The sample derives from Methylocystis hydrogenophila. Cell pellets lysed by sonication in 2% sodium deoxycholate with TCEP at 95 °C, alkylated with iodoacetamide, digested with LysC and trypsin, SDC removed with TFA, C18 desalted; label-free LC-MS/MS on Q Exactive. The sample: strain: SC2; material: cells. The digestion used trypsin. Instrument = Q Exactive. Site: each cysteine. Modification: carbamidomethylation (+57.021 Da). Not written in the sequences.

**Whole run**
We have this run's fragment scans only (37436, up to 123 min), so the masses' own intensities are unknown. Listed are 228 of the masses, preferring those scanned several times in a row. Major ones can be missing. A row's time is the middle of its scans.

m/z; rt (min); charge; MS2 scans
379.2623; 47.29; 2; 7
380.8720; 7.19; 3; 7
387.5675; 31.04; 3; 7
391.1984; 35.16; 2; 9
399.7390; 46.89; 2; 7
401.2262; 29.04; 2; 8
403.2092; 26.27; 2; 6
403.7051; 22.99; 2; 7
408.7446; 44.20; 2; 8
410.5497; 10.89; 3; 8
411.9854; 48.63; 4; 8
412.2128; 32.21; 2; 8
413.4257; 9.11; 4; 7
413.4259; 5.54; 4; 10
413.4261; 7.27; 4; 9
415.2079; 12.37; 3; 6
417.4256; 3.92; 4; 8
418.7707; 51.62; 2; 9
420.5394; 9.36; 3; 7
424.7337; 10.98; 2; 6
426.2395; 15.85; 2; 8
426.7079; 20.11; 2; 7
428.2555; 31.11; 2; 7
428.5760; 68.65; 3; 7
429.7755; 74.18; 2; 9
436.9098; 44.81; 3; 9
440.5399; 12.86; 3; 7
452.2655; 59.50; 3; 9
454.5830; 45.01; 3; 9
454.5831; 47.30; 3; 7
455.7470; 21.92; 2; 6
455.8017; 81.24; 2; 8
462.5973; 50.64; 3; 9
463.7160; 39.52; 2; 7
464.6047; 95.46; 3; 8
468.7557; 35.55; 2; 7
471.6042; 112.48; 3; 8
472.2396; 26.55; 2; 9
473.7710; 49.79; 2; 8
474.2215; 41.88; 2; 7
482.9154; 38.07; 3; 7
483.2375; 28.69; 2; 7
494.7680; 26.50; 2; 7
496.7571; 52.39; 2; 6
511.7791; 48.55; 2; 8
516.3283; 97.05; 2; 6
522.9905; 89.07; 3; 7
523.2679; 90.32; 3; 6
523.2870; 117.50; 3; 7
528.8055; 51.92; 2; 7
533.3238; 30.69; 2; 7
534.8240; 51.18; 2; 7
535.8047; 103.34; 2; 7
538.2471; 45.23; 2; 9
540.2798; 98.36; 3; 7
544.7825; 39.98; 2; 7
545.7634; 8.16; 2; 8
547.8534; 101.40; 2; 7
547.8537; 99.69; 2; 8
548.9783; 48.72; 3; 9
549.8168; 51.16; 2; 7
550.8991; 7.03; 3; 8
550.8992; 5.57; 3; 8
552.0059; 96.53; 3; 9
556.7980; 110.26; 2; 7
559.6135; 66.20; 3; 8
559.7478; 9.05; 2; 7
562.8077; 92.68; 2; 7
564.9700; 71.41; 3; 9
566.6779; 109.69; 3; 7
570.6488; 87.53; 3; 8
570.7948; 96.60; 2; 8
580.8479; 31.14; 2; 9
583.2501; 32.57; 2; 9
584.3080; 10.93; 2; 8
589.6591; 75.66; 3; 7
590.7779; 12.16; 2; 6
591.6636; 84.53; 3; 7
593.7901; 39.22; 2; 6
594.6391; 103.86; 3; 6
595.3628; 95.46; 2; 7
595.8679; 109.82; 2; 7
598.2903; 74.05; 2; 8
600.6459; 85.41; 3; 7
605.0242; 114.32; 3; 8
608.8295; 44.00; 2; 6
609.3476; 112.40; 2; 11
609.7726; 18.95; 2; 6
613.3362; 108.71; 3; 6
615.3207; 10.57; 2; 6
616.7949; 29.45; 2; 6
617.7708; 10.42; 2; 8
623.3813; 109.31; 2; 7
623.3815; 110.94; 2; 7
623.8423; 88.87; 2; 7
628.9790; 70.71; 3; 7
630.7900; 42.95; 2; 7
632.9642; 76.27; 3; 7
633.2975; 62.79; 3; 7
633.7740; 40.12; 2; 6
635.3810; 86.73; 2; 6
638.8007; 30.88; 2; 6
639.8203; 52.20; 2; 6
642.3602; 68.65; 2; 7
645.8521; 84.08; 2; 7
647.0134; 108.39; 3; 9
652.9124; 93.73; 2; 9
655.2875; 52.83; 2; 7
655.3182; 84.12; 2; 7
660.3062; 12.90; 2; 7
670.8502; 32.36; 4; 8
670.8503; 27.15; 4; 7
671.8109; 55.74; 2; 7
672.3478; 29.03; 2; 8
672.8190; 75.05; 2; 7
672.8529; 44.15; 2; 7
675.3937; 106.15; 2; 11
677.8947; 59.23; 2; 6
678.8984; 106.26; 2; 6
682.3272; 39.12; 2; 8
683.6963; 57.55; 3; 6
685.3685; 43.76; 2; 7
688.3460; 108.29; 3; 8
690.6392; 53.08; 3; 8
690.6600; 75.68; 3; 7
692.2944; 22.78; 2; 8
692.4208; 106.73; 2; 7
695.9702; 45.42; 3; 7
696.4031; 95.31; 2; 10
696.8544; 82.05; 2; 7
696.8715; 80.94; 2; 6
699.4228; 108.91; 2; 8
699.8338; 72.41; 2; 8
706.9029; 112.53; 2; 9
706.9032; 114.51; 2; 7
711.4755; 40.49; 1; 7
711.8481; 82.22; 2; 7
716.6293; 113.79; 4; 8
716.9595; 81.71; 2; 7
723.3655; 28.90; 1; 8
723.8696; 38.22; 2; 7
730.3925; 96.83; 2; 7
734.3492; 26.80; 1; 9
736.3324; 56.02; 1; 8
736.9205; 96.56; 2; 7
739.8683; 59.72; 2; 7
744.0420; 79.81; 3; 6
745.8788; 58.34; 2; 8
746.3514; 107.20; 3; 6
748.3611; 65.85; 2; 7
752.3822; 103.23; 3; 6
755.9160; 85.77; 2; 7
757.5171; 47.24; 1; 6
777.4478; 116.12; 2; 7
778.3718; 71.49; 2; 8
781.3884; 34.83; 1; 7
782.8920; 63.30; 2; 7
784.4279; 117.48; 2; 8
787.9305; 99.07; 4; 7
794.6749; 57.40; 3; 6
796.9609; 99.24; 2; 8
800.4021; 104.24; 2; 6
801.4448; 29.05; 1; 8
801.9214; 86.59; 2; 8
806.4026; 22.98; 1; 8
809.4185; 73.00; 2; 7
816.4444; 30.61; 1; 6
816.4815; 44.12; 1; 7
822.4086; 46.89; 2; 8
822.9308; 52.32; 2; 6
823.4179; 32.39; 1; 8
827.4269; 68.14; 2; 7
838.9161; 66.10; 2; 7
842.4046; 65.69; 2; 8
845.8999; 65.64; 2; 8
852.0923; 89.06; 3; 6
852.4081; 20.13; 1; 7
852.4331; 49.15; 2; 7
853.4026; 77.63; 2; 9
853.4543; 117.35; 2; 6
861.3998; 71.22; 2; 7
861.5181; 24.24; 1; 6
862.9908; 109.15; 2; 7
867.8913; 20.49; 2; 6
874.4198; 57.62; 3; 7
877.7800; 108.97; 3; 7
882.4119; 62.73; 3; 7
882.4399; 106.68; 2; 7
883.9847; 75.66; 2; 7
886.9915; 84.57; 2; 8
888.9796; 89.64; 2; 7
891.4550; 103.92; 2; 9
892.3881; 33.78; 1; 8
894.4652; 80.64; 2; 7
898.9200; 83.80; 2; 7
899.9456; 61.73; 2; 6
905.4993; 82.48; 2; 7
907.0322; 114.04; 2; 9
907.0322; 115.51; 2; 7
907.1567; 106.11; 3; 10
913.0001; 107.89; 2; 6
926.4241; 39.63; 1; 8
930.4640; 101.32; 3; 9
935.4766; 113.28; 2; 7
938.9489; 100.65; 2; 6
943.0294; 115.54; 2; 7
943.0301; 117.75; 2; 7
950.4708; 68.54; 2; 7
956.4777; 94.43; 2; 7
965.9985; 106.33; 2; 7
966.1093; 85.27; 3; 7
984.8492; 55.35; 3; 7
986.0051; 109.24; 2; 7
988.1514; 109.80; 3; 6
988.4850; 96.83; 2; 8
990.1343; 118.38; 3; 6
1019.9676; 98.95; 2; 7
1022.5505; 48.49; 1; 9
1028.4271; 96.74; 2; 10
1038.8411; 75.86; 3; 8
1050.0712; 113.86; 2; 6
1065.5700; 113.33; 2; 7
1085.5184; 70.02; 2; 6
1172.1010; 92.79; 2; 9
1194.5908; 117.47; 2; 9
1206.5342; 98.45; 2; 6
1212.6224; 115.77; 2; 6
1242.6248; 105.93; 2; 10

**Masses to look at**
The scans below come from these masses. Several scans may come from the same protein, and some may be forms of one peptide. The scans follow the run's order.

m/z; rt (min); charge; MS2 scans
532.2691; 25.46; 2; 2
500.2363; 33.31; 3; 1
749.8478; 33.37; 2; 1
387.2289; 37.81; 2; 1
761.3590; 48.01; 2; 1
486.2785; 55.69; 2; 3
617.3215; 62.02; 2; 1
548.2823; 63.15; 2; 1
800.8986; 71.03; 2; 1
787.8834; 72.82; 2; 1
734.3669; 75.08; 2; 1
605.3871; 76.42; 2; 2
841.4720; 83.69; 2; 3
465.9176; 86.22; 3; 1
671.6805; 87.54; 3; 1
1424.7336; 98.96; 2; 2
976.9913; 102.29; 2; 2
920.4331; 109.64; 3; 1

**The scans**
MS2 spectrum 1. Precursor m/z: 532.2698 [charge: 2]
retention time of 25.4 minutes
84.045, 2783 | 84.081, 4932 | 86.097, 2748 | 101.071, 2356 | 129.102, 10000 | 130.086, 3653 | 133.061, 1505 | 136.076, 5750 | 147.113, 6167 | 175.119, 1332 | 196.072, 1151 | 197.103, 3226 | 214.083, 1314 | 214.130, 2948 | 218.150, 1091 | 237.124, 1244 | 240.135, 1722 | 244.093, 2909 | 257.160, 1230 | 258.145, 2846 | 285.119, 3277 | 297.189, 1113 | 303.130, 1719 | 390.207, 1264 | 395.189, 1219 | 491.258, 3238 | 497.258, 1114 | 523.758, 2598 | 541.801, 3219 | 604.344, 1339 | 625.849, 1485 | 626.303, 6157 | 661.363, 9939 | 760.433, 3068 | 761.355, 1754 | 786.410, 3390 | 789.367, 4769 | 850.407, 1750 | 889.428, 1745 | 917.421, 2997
Peak labels:
147.113 → y1
850.407 → y6
214.130 → b2
497.258 → b4
626.303 → b5
789.367 → b6
395.189 → b6²⁺
917.421 → b7
129.102 → y1-H2O
130.086 → y1-NH3
257.160 → y2-H2O
258.145 → y2-NH3
197.103 → b2-NH3
889.428 → a7
523.758 → precursor-NH3²⁺
84.045 → immonium E-H2O
84.081 → immonium K-NH3
101.071 → immonium Q
136.076 → immonium Y
Peptide call: GRPWEYQK (confidence 99%)
Protein: NADH-quinone oxidoreductase (F7D13_06380, A0ABX6EGH3, Methylocystis rosea)

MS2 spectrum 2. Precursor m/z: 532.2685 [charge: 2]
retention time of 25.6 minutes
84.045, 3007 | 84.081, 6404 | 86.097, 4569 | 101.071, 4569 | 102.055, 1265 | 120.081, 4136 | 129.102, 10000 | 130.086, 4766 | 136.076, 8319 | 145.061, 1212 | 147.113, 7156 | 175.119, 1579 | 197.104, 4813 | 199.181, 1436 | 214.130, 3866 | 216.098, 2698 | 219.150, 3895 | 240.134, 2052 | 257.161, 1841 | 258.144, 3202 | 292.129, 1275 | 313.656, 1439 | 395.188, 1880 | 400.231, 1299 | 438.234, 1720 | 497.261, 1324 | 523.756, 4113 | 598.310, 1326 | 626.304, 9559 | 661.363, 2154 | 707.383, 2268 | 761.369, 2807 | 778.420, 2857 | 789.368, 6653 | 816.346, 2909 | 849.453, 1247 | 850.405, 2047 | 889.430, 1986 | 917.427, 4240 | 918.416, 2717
The same precursor as scan 1 and at about the same time. Shared peaks include that scan's b2, b4, b5, b6, b6²⁺, b7, y1 and y6.
Peak labels:
147.113 → y1
438.234 → y3
850.405 → y6
214.130 → b2
497.261 → b4
626.304 → b5
313.656 → b5²⁺
789.368 → b6
395.188 → b6²⁺
917.427 → b7
129.102 → y1-H2O
130.086 → y1-NH3
257.161 → y2-H2O
258.144 → y2-NH3
197.104 → b2-NH3
598.310 → a5
761.369 → a6
889.430 → a7
523.756 → precursor-NH3²⁺
292.129 → internal YQ
84.045 → immonium E-H2O
84.081 → immonium K-NH3
101.071 → immonium Q
102.055 → immonium E
136.076 → immonium Y
Peptide call: GRPWEYQK (confidence 98%)
Protein: NADH-quinone oxidoreductase (F7D13_06380, A0ABX6EGH3, Methylocystis rosea)

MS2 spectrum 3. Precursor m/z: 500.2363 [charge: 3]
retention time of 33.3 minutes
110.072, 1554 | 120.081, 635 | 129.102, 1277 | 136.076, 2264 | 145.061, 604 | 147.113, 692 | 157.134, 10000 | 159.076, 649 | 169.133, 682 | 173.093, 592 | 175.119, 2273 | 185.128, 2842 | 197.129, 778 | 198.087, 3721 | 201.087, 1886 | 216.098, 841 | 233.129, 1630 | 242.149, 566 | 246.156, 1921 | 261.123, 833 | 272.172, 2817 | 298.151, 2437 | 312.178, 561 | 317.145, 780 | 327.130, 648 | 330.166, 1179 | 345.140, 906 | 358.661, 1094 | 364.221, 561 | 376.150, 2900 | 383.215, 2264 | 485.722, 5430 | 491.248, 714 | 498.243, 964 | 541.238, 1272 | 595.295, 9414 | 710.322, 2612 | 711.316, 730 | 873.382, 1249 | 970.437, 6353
Peak labels:
175.119 → y1
312.178 → y2
383.215 → y3
498.243 → y4
595.295 → y5
298.151 → y5²⁺
710.322 → y6
873.382 → y7
970.437 → y8
485.722 → y8²⁺
185.128 → b2
242.149 → b3
541.238 → y9-H2O²⁺
157.134 → a2
145.061 → internal GS
159.076 → internal SA
173.093 → internal AE-CO
198.087 → internal GSA-H2O
201.087 → internal AE
216.098 → internal GSA
233.129 → internal PY-CO
261.123 → internal PY
345.140 → internal GSAE
376.150 → internal PYD
110.072 → immonium H
136.076 → immonium Y
Peptide call: ALGSAEPYDPDAHR (confidence 99%)
Protein: Glucans biosynthesis protein (EHO51_00670, A0A3G8M261, Methylocystis rosea)

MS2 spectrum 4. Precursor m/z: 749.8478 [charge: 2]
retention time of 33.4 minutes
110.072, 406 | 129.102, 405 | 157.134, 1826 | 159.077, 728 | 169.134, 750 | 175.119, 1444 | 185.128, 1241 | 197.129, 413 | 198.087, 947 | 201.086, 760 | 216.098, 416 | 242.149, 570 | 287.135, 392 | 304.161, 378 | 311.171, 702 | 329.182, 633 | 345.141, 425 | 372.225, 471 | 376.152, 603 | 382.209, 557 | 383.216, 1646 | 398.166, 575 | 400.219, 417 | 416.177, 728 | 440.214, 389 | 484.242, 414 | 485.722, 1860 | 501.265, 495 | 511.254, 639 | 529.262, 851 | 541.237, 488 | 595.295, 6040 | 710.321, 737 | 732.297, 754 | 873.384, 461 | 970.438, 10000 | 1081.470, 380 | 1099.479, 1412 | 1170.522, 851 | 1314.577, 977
Same neutral mass as scan 3, at another charge and at about the same time. The peaks in common include that scan's b3, y1, y3, y5, y6, y7, y8 and y8²⁺.
Peak labels:
175.119 → y1
383.216 → y3
595.295 → y5
710.321 → y6
873.384 → y7
970.438 → y8
485.722 → y8²⁺
1099.479 → y9
1170.522 → y10
1314.577 → y12
185.128 → b2
242.149 → b3
329.182 → b4
400.219 → b5
529.262 → b6
1081.470 → y9-H2O
541.237 → y9-H2O²⁺
311.171 → b4-H2O
382.209 → b5-H2O
511.254 → b6-H2O
157.134 → a2
372.225 → a5
501.265 → a6
159.077 → internal SA
198.087 → internal GSA-H2O
201.086 → internal AE
216.098 → internal GSA
345.141 → internal GSAE
376.152 → internal PYD
110.072 → immonium H
Peptide call: ALGSAEPYDPDAHR (confidence 99%)
Protein: Glucans biosynthesis protein (EHO51_00670, A0A3G8M261, Methylocystis rosea)

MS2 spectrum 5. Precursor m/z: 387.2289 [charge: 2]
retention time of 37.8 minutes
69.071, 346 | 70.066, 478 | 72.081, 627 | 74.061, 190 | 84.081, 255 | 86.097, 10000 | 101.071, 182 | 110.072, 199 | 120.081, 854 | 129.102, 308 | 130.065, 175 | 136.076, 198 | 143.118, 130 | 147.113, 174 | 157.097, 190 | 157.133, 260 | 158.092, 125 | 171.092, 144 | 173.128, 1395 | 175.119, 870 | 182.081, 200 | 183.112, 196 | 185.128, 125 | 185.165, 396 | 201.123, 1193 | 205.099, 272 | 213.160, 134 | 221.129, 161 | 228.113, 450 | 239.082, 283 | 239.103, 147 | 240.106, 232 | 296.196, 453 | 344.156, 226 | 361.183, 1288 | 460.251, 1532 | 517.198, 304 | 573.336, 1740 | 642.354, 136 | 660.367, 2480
Peak labels:
175.119 → y1
361.183 → y3
460.251 → y4
573.336 → y5
660.367 → y6
201.123 → b2
158.092 → y1-NH3
344.156 → y3-NH3
642.354 → y6-H2O
183.112 → b2-H2O
296.196 → b3-H2O
173.128 → a2
129.102 → internal VG-CO
157.097 → internal VG
185.165 → internal LV-CO
213.160 → internal LV
72.081 → immonium V
86.097 → immonium L/I
Peptide call: ISLVGER (confidence 99%)
Protein: NADH-quinone oxidoreductase (F7D13_06380, A0ABX6EGH3, Methylocystis rosea)

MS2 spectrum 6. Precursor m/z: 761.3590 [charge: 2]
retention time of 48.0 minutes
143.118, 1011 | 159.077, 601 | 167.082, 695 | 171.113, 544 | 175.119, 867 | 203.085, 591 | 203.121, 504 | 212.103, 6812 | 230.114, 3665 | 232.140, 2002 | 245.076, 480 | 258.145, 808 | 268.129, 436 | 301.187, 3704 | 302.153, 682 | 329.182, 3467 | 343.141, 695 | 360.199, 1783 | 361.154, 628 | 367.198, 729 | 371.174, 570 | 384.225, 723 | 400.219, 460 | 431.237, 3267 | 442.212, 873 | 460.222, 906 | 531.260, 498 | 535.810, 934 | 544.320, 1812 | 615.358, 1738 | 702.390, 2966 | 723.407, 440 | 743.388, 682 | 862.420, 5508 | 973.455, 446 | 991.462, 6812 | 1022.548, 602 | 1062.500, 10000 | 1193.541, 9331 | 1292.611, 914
Peak labels:
175.119 → y1
232.140 → y2
360.199 → y3
431.237 → y4
544.320 → y5
615.358 → y6
702.390 → y7
862.420 → y8
991.462 → y9
1062.500 → y10
1193.541 → y11
1292.611 → y12
159.077 → b2
230.114 → b3
329.182 → b4
460.222 → b5
531.260 → b6
973.455 → y9-H2O
212.103 → b3-H2O
442.212 → b5-H2O
301.187 → a4
143.118 → internal AV-CO
171.113 → internal AV
203.085 → internal MA
258.145 → internal SAV
302.153 → internal AVM
384.225 → internal ALAQ
Peptide call: ASAVMAECSALAQGR (confidence 99%)
Protein: NADH-quinone oxidoreductase (F7D13_06380, A0ABX6EGH3, Methylocystis rosea)

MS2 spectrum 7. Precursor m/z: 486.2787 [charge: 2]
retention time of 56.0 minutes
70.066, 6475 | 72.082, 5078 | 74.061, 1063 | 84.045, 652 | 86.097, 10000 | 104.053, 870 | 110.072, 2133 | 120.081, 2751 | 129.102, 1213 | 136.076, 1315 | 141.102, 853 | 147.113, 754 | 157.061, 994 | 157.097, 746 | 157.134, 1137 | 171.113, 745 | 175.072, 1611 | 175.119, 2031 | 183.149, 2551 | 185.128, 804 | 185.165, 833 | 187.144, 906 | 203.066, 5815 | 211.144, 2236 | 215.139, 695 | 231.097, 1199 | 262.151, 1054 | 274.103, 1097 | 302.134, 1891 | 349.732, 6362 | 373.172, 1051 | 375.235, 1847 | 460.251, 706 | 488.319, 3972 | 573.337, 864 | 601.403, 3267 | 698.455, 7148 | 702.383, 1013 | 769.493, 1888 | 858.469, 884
Peak labels:
175.119 → y1
262.151 → y2
375.235 → y3
488.319 → y4
601.403 → y5
698.455 → y6
349.732 → y6²⁺
769.493 → y7
203.066 → b2
274.103 → b3
175.072 → a2
183.149 → internal PL-CO
211.144 → internal PL
70.066 → immonium P
86.097 → immonium L/I
Peptide call: SDAPLLLSR (confidence 99%)
Protein: FAD-binding oxidoreductase (F7D13_08840, A0ABX6EH83, Methylocystis rosea)

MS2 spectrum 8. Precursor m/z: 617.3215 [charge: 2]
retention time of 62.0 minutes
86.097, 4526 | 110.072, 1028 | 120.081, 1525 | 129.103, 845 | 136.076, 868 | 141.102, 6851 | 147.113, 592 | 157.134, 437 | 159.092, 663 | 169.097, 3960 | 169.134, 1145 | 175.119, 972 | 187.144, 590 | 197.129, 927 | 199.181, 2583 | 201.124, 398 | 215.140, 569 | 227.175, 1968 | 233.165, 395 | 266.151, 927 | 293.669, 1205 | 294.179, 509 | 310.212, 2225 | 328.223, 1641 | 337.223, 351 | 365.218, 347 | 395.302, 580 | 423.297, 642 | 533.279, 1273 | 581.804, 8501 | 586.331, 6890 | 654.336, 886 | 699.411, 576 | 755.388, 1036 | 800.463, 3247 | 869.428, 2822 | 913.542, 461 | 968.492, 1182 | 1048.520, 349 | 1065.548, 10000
Peak labels:
175.119 → y1
654.336 → y6
755.388 → y7
869.428 → y8
968.492 → y9
1065.548 → y10
533.279 → y10²⁺
581.804 → y11²⁺
169.097 → b2
266.151 → b3
365.218 → b4
1048.520 → y10-NH3
141.102 → a2
337.223 → a4
169.134 → internal PV-CO
197.129 → internal PV
120.081 → immonium F
Peptide call: APPVNTGFAGFR (confidence 99%)
Protein: Glucans biosynthesis protein (EHO51_00670, A0A3G8M261, Methylocystis rosea)

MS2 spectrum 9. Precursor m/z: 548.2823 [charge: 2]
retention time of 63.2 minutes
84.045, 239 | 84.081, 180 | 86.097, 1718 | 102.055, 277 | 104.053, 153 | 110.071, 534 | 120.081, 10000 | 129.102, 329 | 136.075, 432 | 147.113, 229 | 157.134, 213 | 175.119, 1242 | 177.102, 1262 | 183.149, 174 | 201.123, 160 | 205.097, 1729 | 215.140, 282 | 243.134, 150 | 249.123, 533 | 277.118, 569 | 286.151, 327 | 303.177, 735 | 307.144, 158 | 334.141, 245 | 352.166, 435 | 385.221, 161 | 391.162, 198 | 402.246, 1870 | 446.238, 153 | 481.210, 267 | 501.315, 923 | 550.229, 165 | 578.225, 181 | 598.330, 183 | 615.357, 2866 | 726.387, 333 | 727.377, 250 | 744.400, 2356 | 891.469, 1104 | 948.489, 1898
Peak labels:
175.119 → y1
303.177 → y2
402.246 → y3
501.315 → y4
615.357 → y5
744.400 → y6
891.469 → y7
446.238 → y7²⁺
948.489 → y8
205.097 → b2
352.166 → b3
481.210 → b4
286.151 → y2-NH3
385.221 → y3-NH3
598.330 → y5-NH3
726.387 → y6-H2O
727.377 → y6-NH3
578.225 → b5-NH3
177.102 → a2
249.123 → internal FE-CO
277.118 → internal FE
334.141 → internal GFE
391.162 → internal FEN
84.045 → immonium E-H2O
102.055 → immonium E
120.081 → immonium F
Peptide call: FGFENVVQR (confidence 99%)
Protein: Glucans biosynthesis protein (EHO51_00670, A0A3G8M261, Methylocystis rosea)

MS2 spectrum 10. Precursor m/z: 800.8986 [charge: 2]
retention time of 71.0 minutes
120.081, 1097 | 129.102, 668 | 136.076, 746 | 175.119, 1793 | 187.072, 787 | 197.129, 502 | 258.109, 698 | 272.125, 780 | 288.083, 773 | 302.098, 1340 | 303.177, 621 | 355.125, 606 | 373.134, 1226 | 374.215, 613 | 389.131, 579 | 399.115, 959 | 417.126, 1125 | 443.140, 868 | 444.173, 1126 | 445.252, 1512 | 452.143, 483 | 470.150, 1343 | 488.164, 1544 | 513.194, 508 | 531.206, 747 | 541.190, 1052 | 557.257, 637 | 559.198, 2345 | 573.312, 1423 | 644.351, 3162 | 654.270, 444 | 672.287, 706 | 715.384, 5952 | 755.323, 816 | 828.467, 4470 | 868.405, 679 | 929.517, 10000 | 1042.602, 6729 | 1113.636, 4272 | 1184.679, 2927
Peak labels:
175.119 → y1
303.177 → y2
374.215 → y3
445.252 → y4
573.312 → y5
644.351 → y6
715.384 → y7
828.467 → y8
929.517 → y9
1042.602 → y10
1113.636 → y11
1184.679 → y12
288.083 → b3
417.126 → b4
488.164 → b5
559.198 → b6
672.287 → b7
399.115 → b4-H2O
470.150 → b5-H2O
541.190 → b6-H2O
654.270 → b7-H2O
755.323 → b8-H2O
868.405 → b9-H2O
389.131 → a4
531.206 → a6
187.072 → internal GE
258.109 → internal GEA
272.125 → internal EAA
302.098 → internal DGE
373.134 → internal DGEA
Peptide call: DDGEAALTLAAQAAQR (confidence 99%)
Protein: NADH-quinone oxidoreductase (F7D13_06380, A0ABX6EGH3, Methylocystis rosea)

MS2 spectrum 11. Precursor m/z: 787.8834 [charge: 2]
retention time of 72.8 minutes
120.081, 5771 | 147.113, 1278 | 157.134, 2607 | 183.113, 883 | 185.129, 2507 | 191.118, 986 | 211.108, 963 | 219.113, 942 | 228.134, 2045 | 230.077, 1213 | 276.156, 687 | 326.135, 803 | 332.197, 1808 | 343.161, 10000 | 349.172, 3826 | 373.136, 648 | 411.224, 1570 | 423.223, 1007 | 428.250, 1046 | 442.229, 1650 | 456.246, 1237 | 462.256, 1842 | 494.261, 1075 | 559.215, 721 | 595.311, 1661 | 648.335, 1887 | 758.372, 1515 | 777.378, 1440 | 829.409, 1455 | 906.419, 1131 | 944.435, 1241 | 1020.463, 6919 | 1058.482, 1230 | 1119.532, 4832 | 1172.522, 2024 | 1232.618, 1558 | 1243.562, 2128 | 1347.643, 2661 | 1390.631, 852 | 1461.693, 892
Peak labels:
147.113 → y1
349.172 → y3
462.256 → y4
648.335 → y5
777.378 → y6
906.419 → y7
1020.463 → y8
1119.532 → y9
1232.618 → y10
1347.643 → y11
1461.693 → y12
228.134 → b2
343.161 → b3
456.246 → b4
211.108 → b2-NH3
326.135 → b3-NH3
428.250 → a4
230.077 → internal ND
373.136 → internal NEE
442.229 → internal NDLV
559.215 → internal NEEW
Peptide call: INDLVNEEWISDK (confidence 90%)
Protein: NADH-quinone oxidoreductase (F7D13_06380, A0ABX6EGH3, Methylocystis rosea)

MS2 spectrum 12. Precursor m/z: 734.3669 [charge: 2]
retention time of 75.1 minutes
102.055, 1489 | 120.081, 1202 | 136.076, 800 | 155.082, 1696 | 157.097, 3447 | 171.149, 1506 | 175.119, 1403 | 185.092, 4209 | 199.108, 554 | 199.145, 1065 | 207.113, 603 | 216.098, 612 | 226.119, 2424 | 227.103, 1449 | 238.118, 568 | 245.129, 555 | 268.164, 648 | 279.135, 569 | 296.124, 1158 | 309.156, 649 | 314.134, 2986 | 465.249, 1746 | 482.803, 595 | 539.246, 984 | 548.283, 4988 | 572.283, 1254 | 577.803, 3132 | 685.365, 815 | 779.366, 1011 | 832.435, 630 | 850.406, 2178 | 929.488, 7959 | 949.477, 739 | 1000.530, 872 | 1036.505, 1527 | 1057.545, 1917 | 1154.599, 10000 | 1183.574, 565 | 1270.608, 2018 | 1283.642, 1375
Peak labels: nothing assigned
Peptide call: no reliable match

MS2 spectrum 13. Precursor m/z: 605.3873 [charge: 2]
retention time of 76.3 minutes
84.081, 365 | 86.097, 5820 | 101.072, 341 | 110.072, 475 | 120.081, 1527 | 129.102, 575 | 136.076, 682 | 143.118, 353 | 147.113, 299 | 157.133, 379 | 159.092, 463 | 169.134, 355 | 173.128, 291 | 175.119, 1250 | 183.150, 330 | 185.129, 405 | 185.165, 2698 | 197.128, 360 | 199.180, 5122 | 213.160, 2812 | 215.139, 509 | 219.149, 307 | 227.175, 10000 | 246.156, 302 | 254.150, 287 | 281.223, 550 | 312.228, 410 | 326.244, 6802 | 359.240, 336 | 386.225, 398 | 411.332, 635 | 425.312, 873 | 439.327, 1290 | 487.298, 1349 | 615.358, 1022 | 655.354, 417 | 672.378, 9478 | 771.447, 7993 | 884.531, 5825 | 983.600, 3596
Peak labels:
175.119 → y1
246.156 → y2
359.240 → y3
487.298 → y5
615.358 → y6
672.378 → y7
771.447 → y8
386.225 → y8²⁺
884.531 → y9
983.600 → y10
227.175 → b2
326.244 → b3
439.327 → b4
655.354 → y7-NH3
199.180 → a2
411.332 → a4
157.133 → internal AL-CO
185.129 → internal AL
185.165 → internal LV-CO
213.160 → internal LV
312.228 → internal VIV
425.312 → internal LVIV
86.097 → immonium L/I
101.072 → immonium Q
Peptide call: LLVIVGQGALAR (confidence 99%)
Protein: NADH-quinone oxidoreductase (F7D13_06380, A0ABX6EGH3, Methylocystis rosea)

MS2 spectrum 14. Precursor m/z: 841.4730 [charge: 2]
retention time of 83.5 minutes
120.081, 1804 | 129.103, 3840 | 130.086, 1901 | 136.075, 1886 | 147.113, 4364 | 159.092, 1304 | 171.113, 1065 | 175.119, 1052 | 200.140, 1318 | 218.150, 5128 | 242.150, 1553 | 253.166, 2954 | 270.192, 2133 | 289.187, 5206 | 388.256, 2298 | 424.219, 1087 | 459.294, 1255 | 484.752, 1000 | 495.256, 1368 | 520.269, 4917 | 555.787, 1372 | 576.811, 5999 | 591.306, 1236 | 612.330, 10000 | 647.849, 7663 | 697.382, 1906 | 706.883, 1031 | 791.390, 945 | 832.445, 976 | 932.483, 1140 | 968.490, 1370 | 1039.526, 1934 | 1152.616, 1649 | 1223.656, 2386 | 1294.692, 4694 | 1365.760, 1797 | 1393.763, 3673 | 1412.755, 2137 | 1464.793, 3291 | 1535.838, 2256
Peak labels:
147.113 → y1
218.150 → y2
289.187 → y3
388.256 → y4
459.294 → y5
1412.755 → y14
706.883 → y14²⁺
270.192 → b2
968.490 → b8
484.752 → b8²⁺
1039.526 → b9
520.269 → b9²⁺
1152.616 → b10
576.811 → b10²⁺
1223.656 → b11
612.330 → b11²⁺
1294.692 → b12
647.849 → b12²⁺
1393.763 → b13
697.382 → b13²⁺
1464.793 → b14
1535.838 → b15
129.103 → y1-H2O
130.086 → y1-NH3
200.140 → y2-H2O
253.166 → b2-NH3
1365.760 → a13
171.113 → internal AV
242.150 → internal AAV
159.092 → immonium W
Peptide call: LRPASWQEALAAVAAK (confidence 99%)
Protein: a variant or close relative of NADH-quinone oxidoreductase (F7D13_06380, A0ABX6EGH3, Methylocystis rosea)

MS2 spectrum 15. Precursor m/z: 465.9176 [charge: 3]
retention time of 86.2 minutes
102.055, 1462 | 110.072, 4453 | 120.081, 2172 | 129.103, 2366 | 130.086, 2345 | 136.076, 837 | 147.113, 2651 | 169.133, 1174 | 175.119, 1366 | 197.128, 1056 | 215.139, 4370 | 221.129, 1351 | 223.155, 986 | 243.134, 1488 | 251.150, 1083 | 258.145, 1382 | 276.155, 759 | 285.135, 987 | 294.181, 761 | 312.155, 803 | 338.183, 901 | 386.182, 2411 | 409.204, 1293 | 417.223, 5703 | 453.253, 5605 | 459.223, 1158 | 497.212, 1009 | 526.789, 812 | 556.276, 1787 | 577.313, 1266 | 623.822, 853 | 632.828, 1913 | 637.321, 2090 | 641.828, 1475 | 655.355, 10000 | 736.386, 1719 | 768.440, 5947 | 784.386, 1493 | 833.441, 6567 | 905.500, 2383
Peak labels:
175.119 → y1
338.183 → y2
655.355 → y5
768.440 → y6
905.500 → y7
453.253 → y7²⁺
526.789 → y8²⁺
577.313 → y9²⁺
641.828 → y10²⁺
243.134 → b2
632.828 → y10-H2O²⁺
215.139 → a2
223.155 → internal HL-CO
251.150 → internal HL
285.135 → internal FH
386.182 → internal TFH
102.055 → immonium E
110.072 → immonium H
120.081 → immonium F
136.076 → immonium Y
Peptide call: LETFHLGFLYR (confidence 99%)
Protein: Glucans biosynthesis protein (EHO51_00670, A0A3G8M261, Methylocystis rosea)

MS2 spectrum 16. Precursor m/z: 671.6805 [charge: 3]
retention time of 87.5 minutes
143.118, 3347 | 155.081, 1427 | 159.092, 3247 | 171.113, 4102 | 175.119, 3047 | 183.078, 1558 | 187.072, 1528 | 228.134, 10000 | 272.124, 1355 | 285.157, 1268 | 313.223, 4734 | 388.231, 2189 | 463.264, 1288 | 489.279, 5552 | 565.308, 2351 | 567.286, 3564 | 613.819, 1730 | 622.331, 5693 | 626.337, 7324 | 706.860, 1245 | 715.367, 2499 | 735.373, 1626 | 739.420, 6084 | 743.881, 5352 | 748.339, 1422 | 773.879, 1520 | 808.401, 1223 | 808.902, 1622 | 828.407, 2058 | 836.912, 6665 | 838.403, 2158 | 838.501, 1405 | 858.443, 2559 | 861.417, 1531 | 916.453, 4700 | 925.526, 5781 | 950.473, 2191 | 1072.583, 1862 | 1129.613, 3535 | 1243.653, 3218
Peak labels: nothing assigned
Peptide call: unidentified

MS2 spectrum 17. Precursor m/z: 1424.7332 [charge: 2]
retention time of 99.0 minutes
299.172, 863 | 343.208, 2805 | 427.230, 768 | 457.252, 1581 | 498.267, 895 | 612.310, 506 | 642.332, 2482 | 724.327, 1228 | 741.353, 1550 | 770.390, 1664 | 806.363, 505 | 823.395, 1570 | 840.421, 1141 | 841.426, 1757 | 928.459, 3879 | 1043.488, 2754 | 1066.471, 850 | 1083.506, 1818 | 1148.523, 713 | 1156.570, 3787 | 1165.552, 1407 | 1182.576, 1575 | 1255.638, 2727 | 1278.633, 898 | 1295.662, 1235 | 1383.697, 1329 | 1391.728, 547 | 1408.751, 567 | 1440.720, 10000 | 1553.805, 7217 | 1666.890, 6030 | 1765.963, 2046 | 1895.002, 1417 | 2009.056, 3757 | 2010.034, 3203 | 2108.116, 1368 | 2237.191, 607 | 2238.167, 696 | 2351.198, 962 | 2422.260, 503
Peak labels: nothing assigned
Peptide call: none found

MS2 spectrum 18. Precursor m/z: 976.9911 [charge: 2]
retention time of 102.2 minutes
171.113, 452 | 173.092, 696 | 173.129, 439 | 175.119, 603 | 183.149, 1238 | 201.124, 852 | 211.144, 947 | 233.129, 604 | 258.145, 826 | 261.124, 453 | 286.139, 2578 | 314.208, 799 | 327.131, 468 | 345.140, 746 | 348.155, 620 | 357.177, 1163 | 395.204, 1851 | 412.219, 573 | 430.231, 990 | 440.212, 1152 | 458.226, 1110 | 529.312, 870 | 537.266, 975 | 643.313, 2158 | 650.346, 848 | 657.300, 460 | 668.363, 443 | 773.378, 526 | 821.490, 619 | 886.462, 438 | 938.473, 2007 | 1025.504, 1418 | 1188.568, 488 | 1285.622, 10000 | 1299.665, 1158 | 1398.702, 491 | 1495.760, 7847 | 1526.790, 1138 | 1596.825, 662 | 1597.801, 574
Peak labels:
175.119 → y1
395.204 → y3
657.300 → y5
938.473 → y8
1025.504 → y9
1188.568 → y10
1285.622 → y11
643.313 → y11²⁺
1398.702 → y12
1495.760 → y13
286.139 → b3
357.177 → b4
458.226 → b5
668.363 → b7
440.212 → b5-H2O
537.266 → b6-H2O
650.346 → b7-H2O
258.145 → a3
430.231 → a5
171.113 → internal GI
173.092 → internal AT
183.149 → internal PI-CO
211.144 → internal PI
233.129 → internal PY-CO
261.124 → internal PY
348.155 → internal PYS
Peptide call: DGIATPIPYSPALFDYGR (confidence 99%)
Protein: Glucans biosynthesis protein (EHO51_00670, A0A3G8M261, Methylocystis rosea)

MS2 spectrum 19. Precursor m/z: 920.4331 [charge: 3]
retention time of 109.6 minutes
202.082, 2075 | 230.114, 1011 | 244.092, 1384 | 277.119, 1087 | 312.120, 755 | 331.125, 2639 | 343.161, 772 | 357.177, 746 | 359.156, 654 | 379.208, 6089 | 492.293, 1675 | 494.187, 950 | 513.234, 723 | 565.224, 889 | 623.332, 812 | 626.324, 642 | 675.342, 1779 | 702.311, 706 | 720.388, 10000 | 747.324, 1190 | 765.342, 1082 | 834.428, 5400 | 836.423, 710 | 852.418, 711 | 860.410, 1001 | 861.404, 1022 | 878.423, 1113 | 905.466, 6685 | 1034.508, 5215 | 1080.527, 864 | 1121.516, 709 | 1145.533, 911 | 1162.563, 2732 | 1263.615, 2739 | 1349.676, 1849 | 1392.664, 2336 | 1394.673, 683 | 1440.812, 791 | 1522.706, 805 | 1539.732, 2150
Peak labels: nothing assigned
Peptide call: unassigned

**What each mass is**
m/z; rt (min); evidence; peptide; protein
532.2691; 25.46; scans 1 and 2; GRPWEYQK; NADH-quinone oxidoreductase (A0ABX6EGH3)
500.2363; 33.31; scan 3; ALGSAEPYDPDAHR; Glucans biosynthesis protein (A0A3G8M261)
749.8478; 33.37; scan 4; ALGSAEPYDPDAHR; Glucans biosynthesis protein (A0A3G8M261)
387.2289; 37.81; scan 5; ISLVGER; NADH-quinone oxidoreductase (A0ABX6EGH3)
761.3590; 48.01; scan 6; ASAVMAECSALAQGR; NADH-quinone oxidoreductase (A0ABX6EGH3)
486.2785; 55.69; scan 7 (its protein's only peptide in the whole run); SDAPLLLSR; FAD-binding oxidoreductase (A0ABX6EH83) (rests on one peptide)
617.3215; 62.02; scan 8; APPVNTGFAGFR; Glucans biosynthesis protein (A0A3G8M261)
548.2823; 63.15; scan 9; FGFENVVQR; Glucans biosynthesis protein (A0A3G8M261)
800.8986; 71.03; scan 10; DDGEAALTLAAQAAQR; NADH-quinone oxidoreductase (A0ABX6EGH3)
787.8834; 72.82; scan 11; INDLVNEEWISDK; NADH-quinone oxidoreductase (A0ABX6EGH3)
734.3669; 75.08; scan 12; unlabelled; -
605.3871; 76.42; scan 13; LLVIVGQGALAR; NADH-quinone oxidoreductase (A0ABX6EGH3)
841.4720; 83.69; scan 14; LRPASWQEALAAVAAK; a variant or close relative of NADH-quinone oxidoreductase (A0ABX6EGH3)
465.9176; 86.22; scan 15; LETFHLGFLYR; Glucans biosynthesis protein (A0A3G8M261)
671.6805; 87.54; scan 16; unlabelled; -
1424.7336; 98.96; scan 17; unlabelled; -
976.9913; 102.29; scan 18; DGIATPIPYSPALFDYGR; Glucans biosynthesis protein (A0A3G8M261)
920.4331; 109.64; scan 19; unlabelled; -

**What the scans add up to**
- Scans 1, 2, 5, 6, 10, 11, 13 and 14: 7 peptides of NADH-quinone oxidoreductase (F7D13_06380, A0ABX6EGH3, Methylocystis rosea) or of its close relatives.
- Scans 3, 4, 8, 9, 15 and 18: 5 peptides of Glucans biosynthesis protein (EHO51_00670, A0A3G8M261, Methylocystis rosea). These scans cover residues 37-45, 95-105, 115-132, 138-149 and 424-437 of its 522 residues.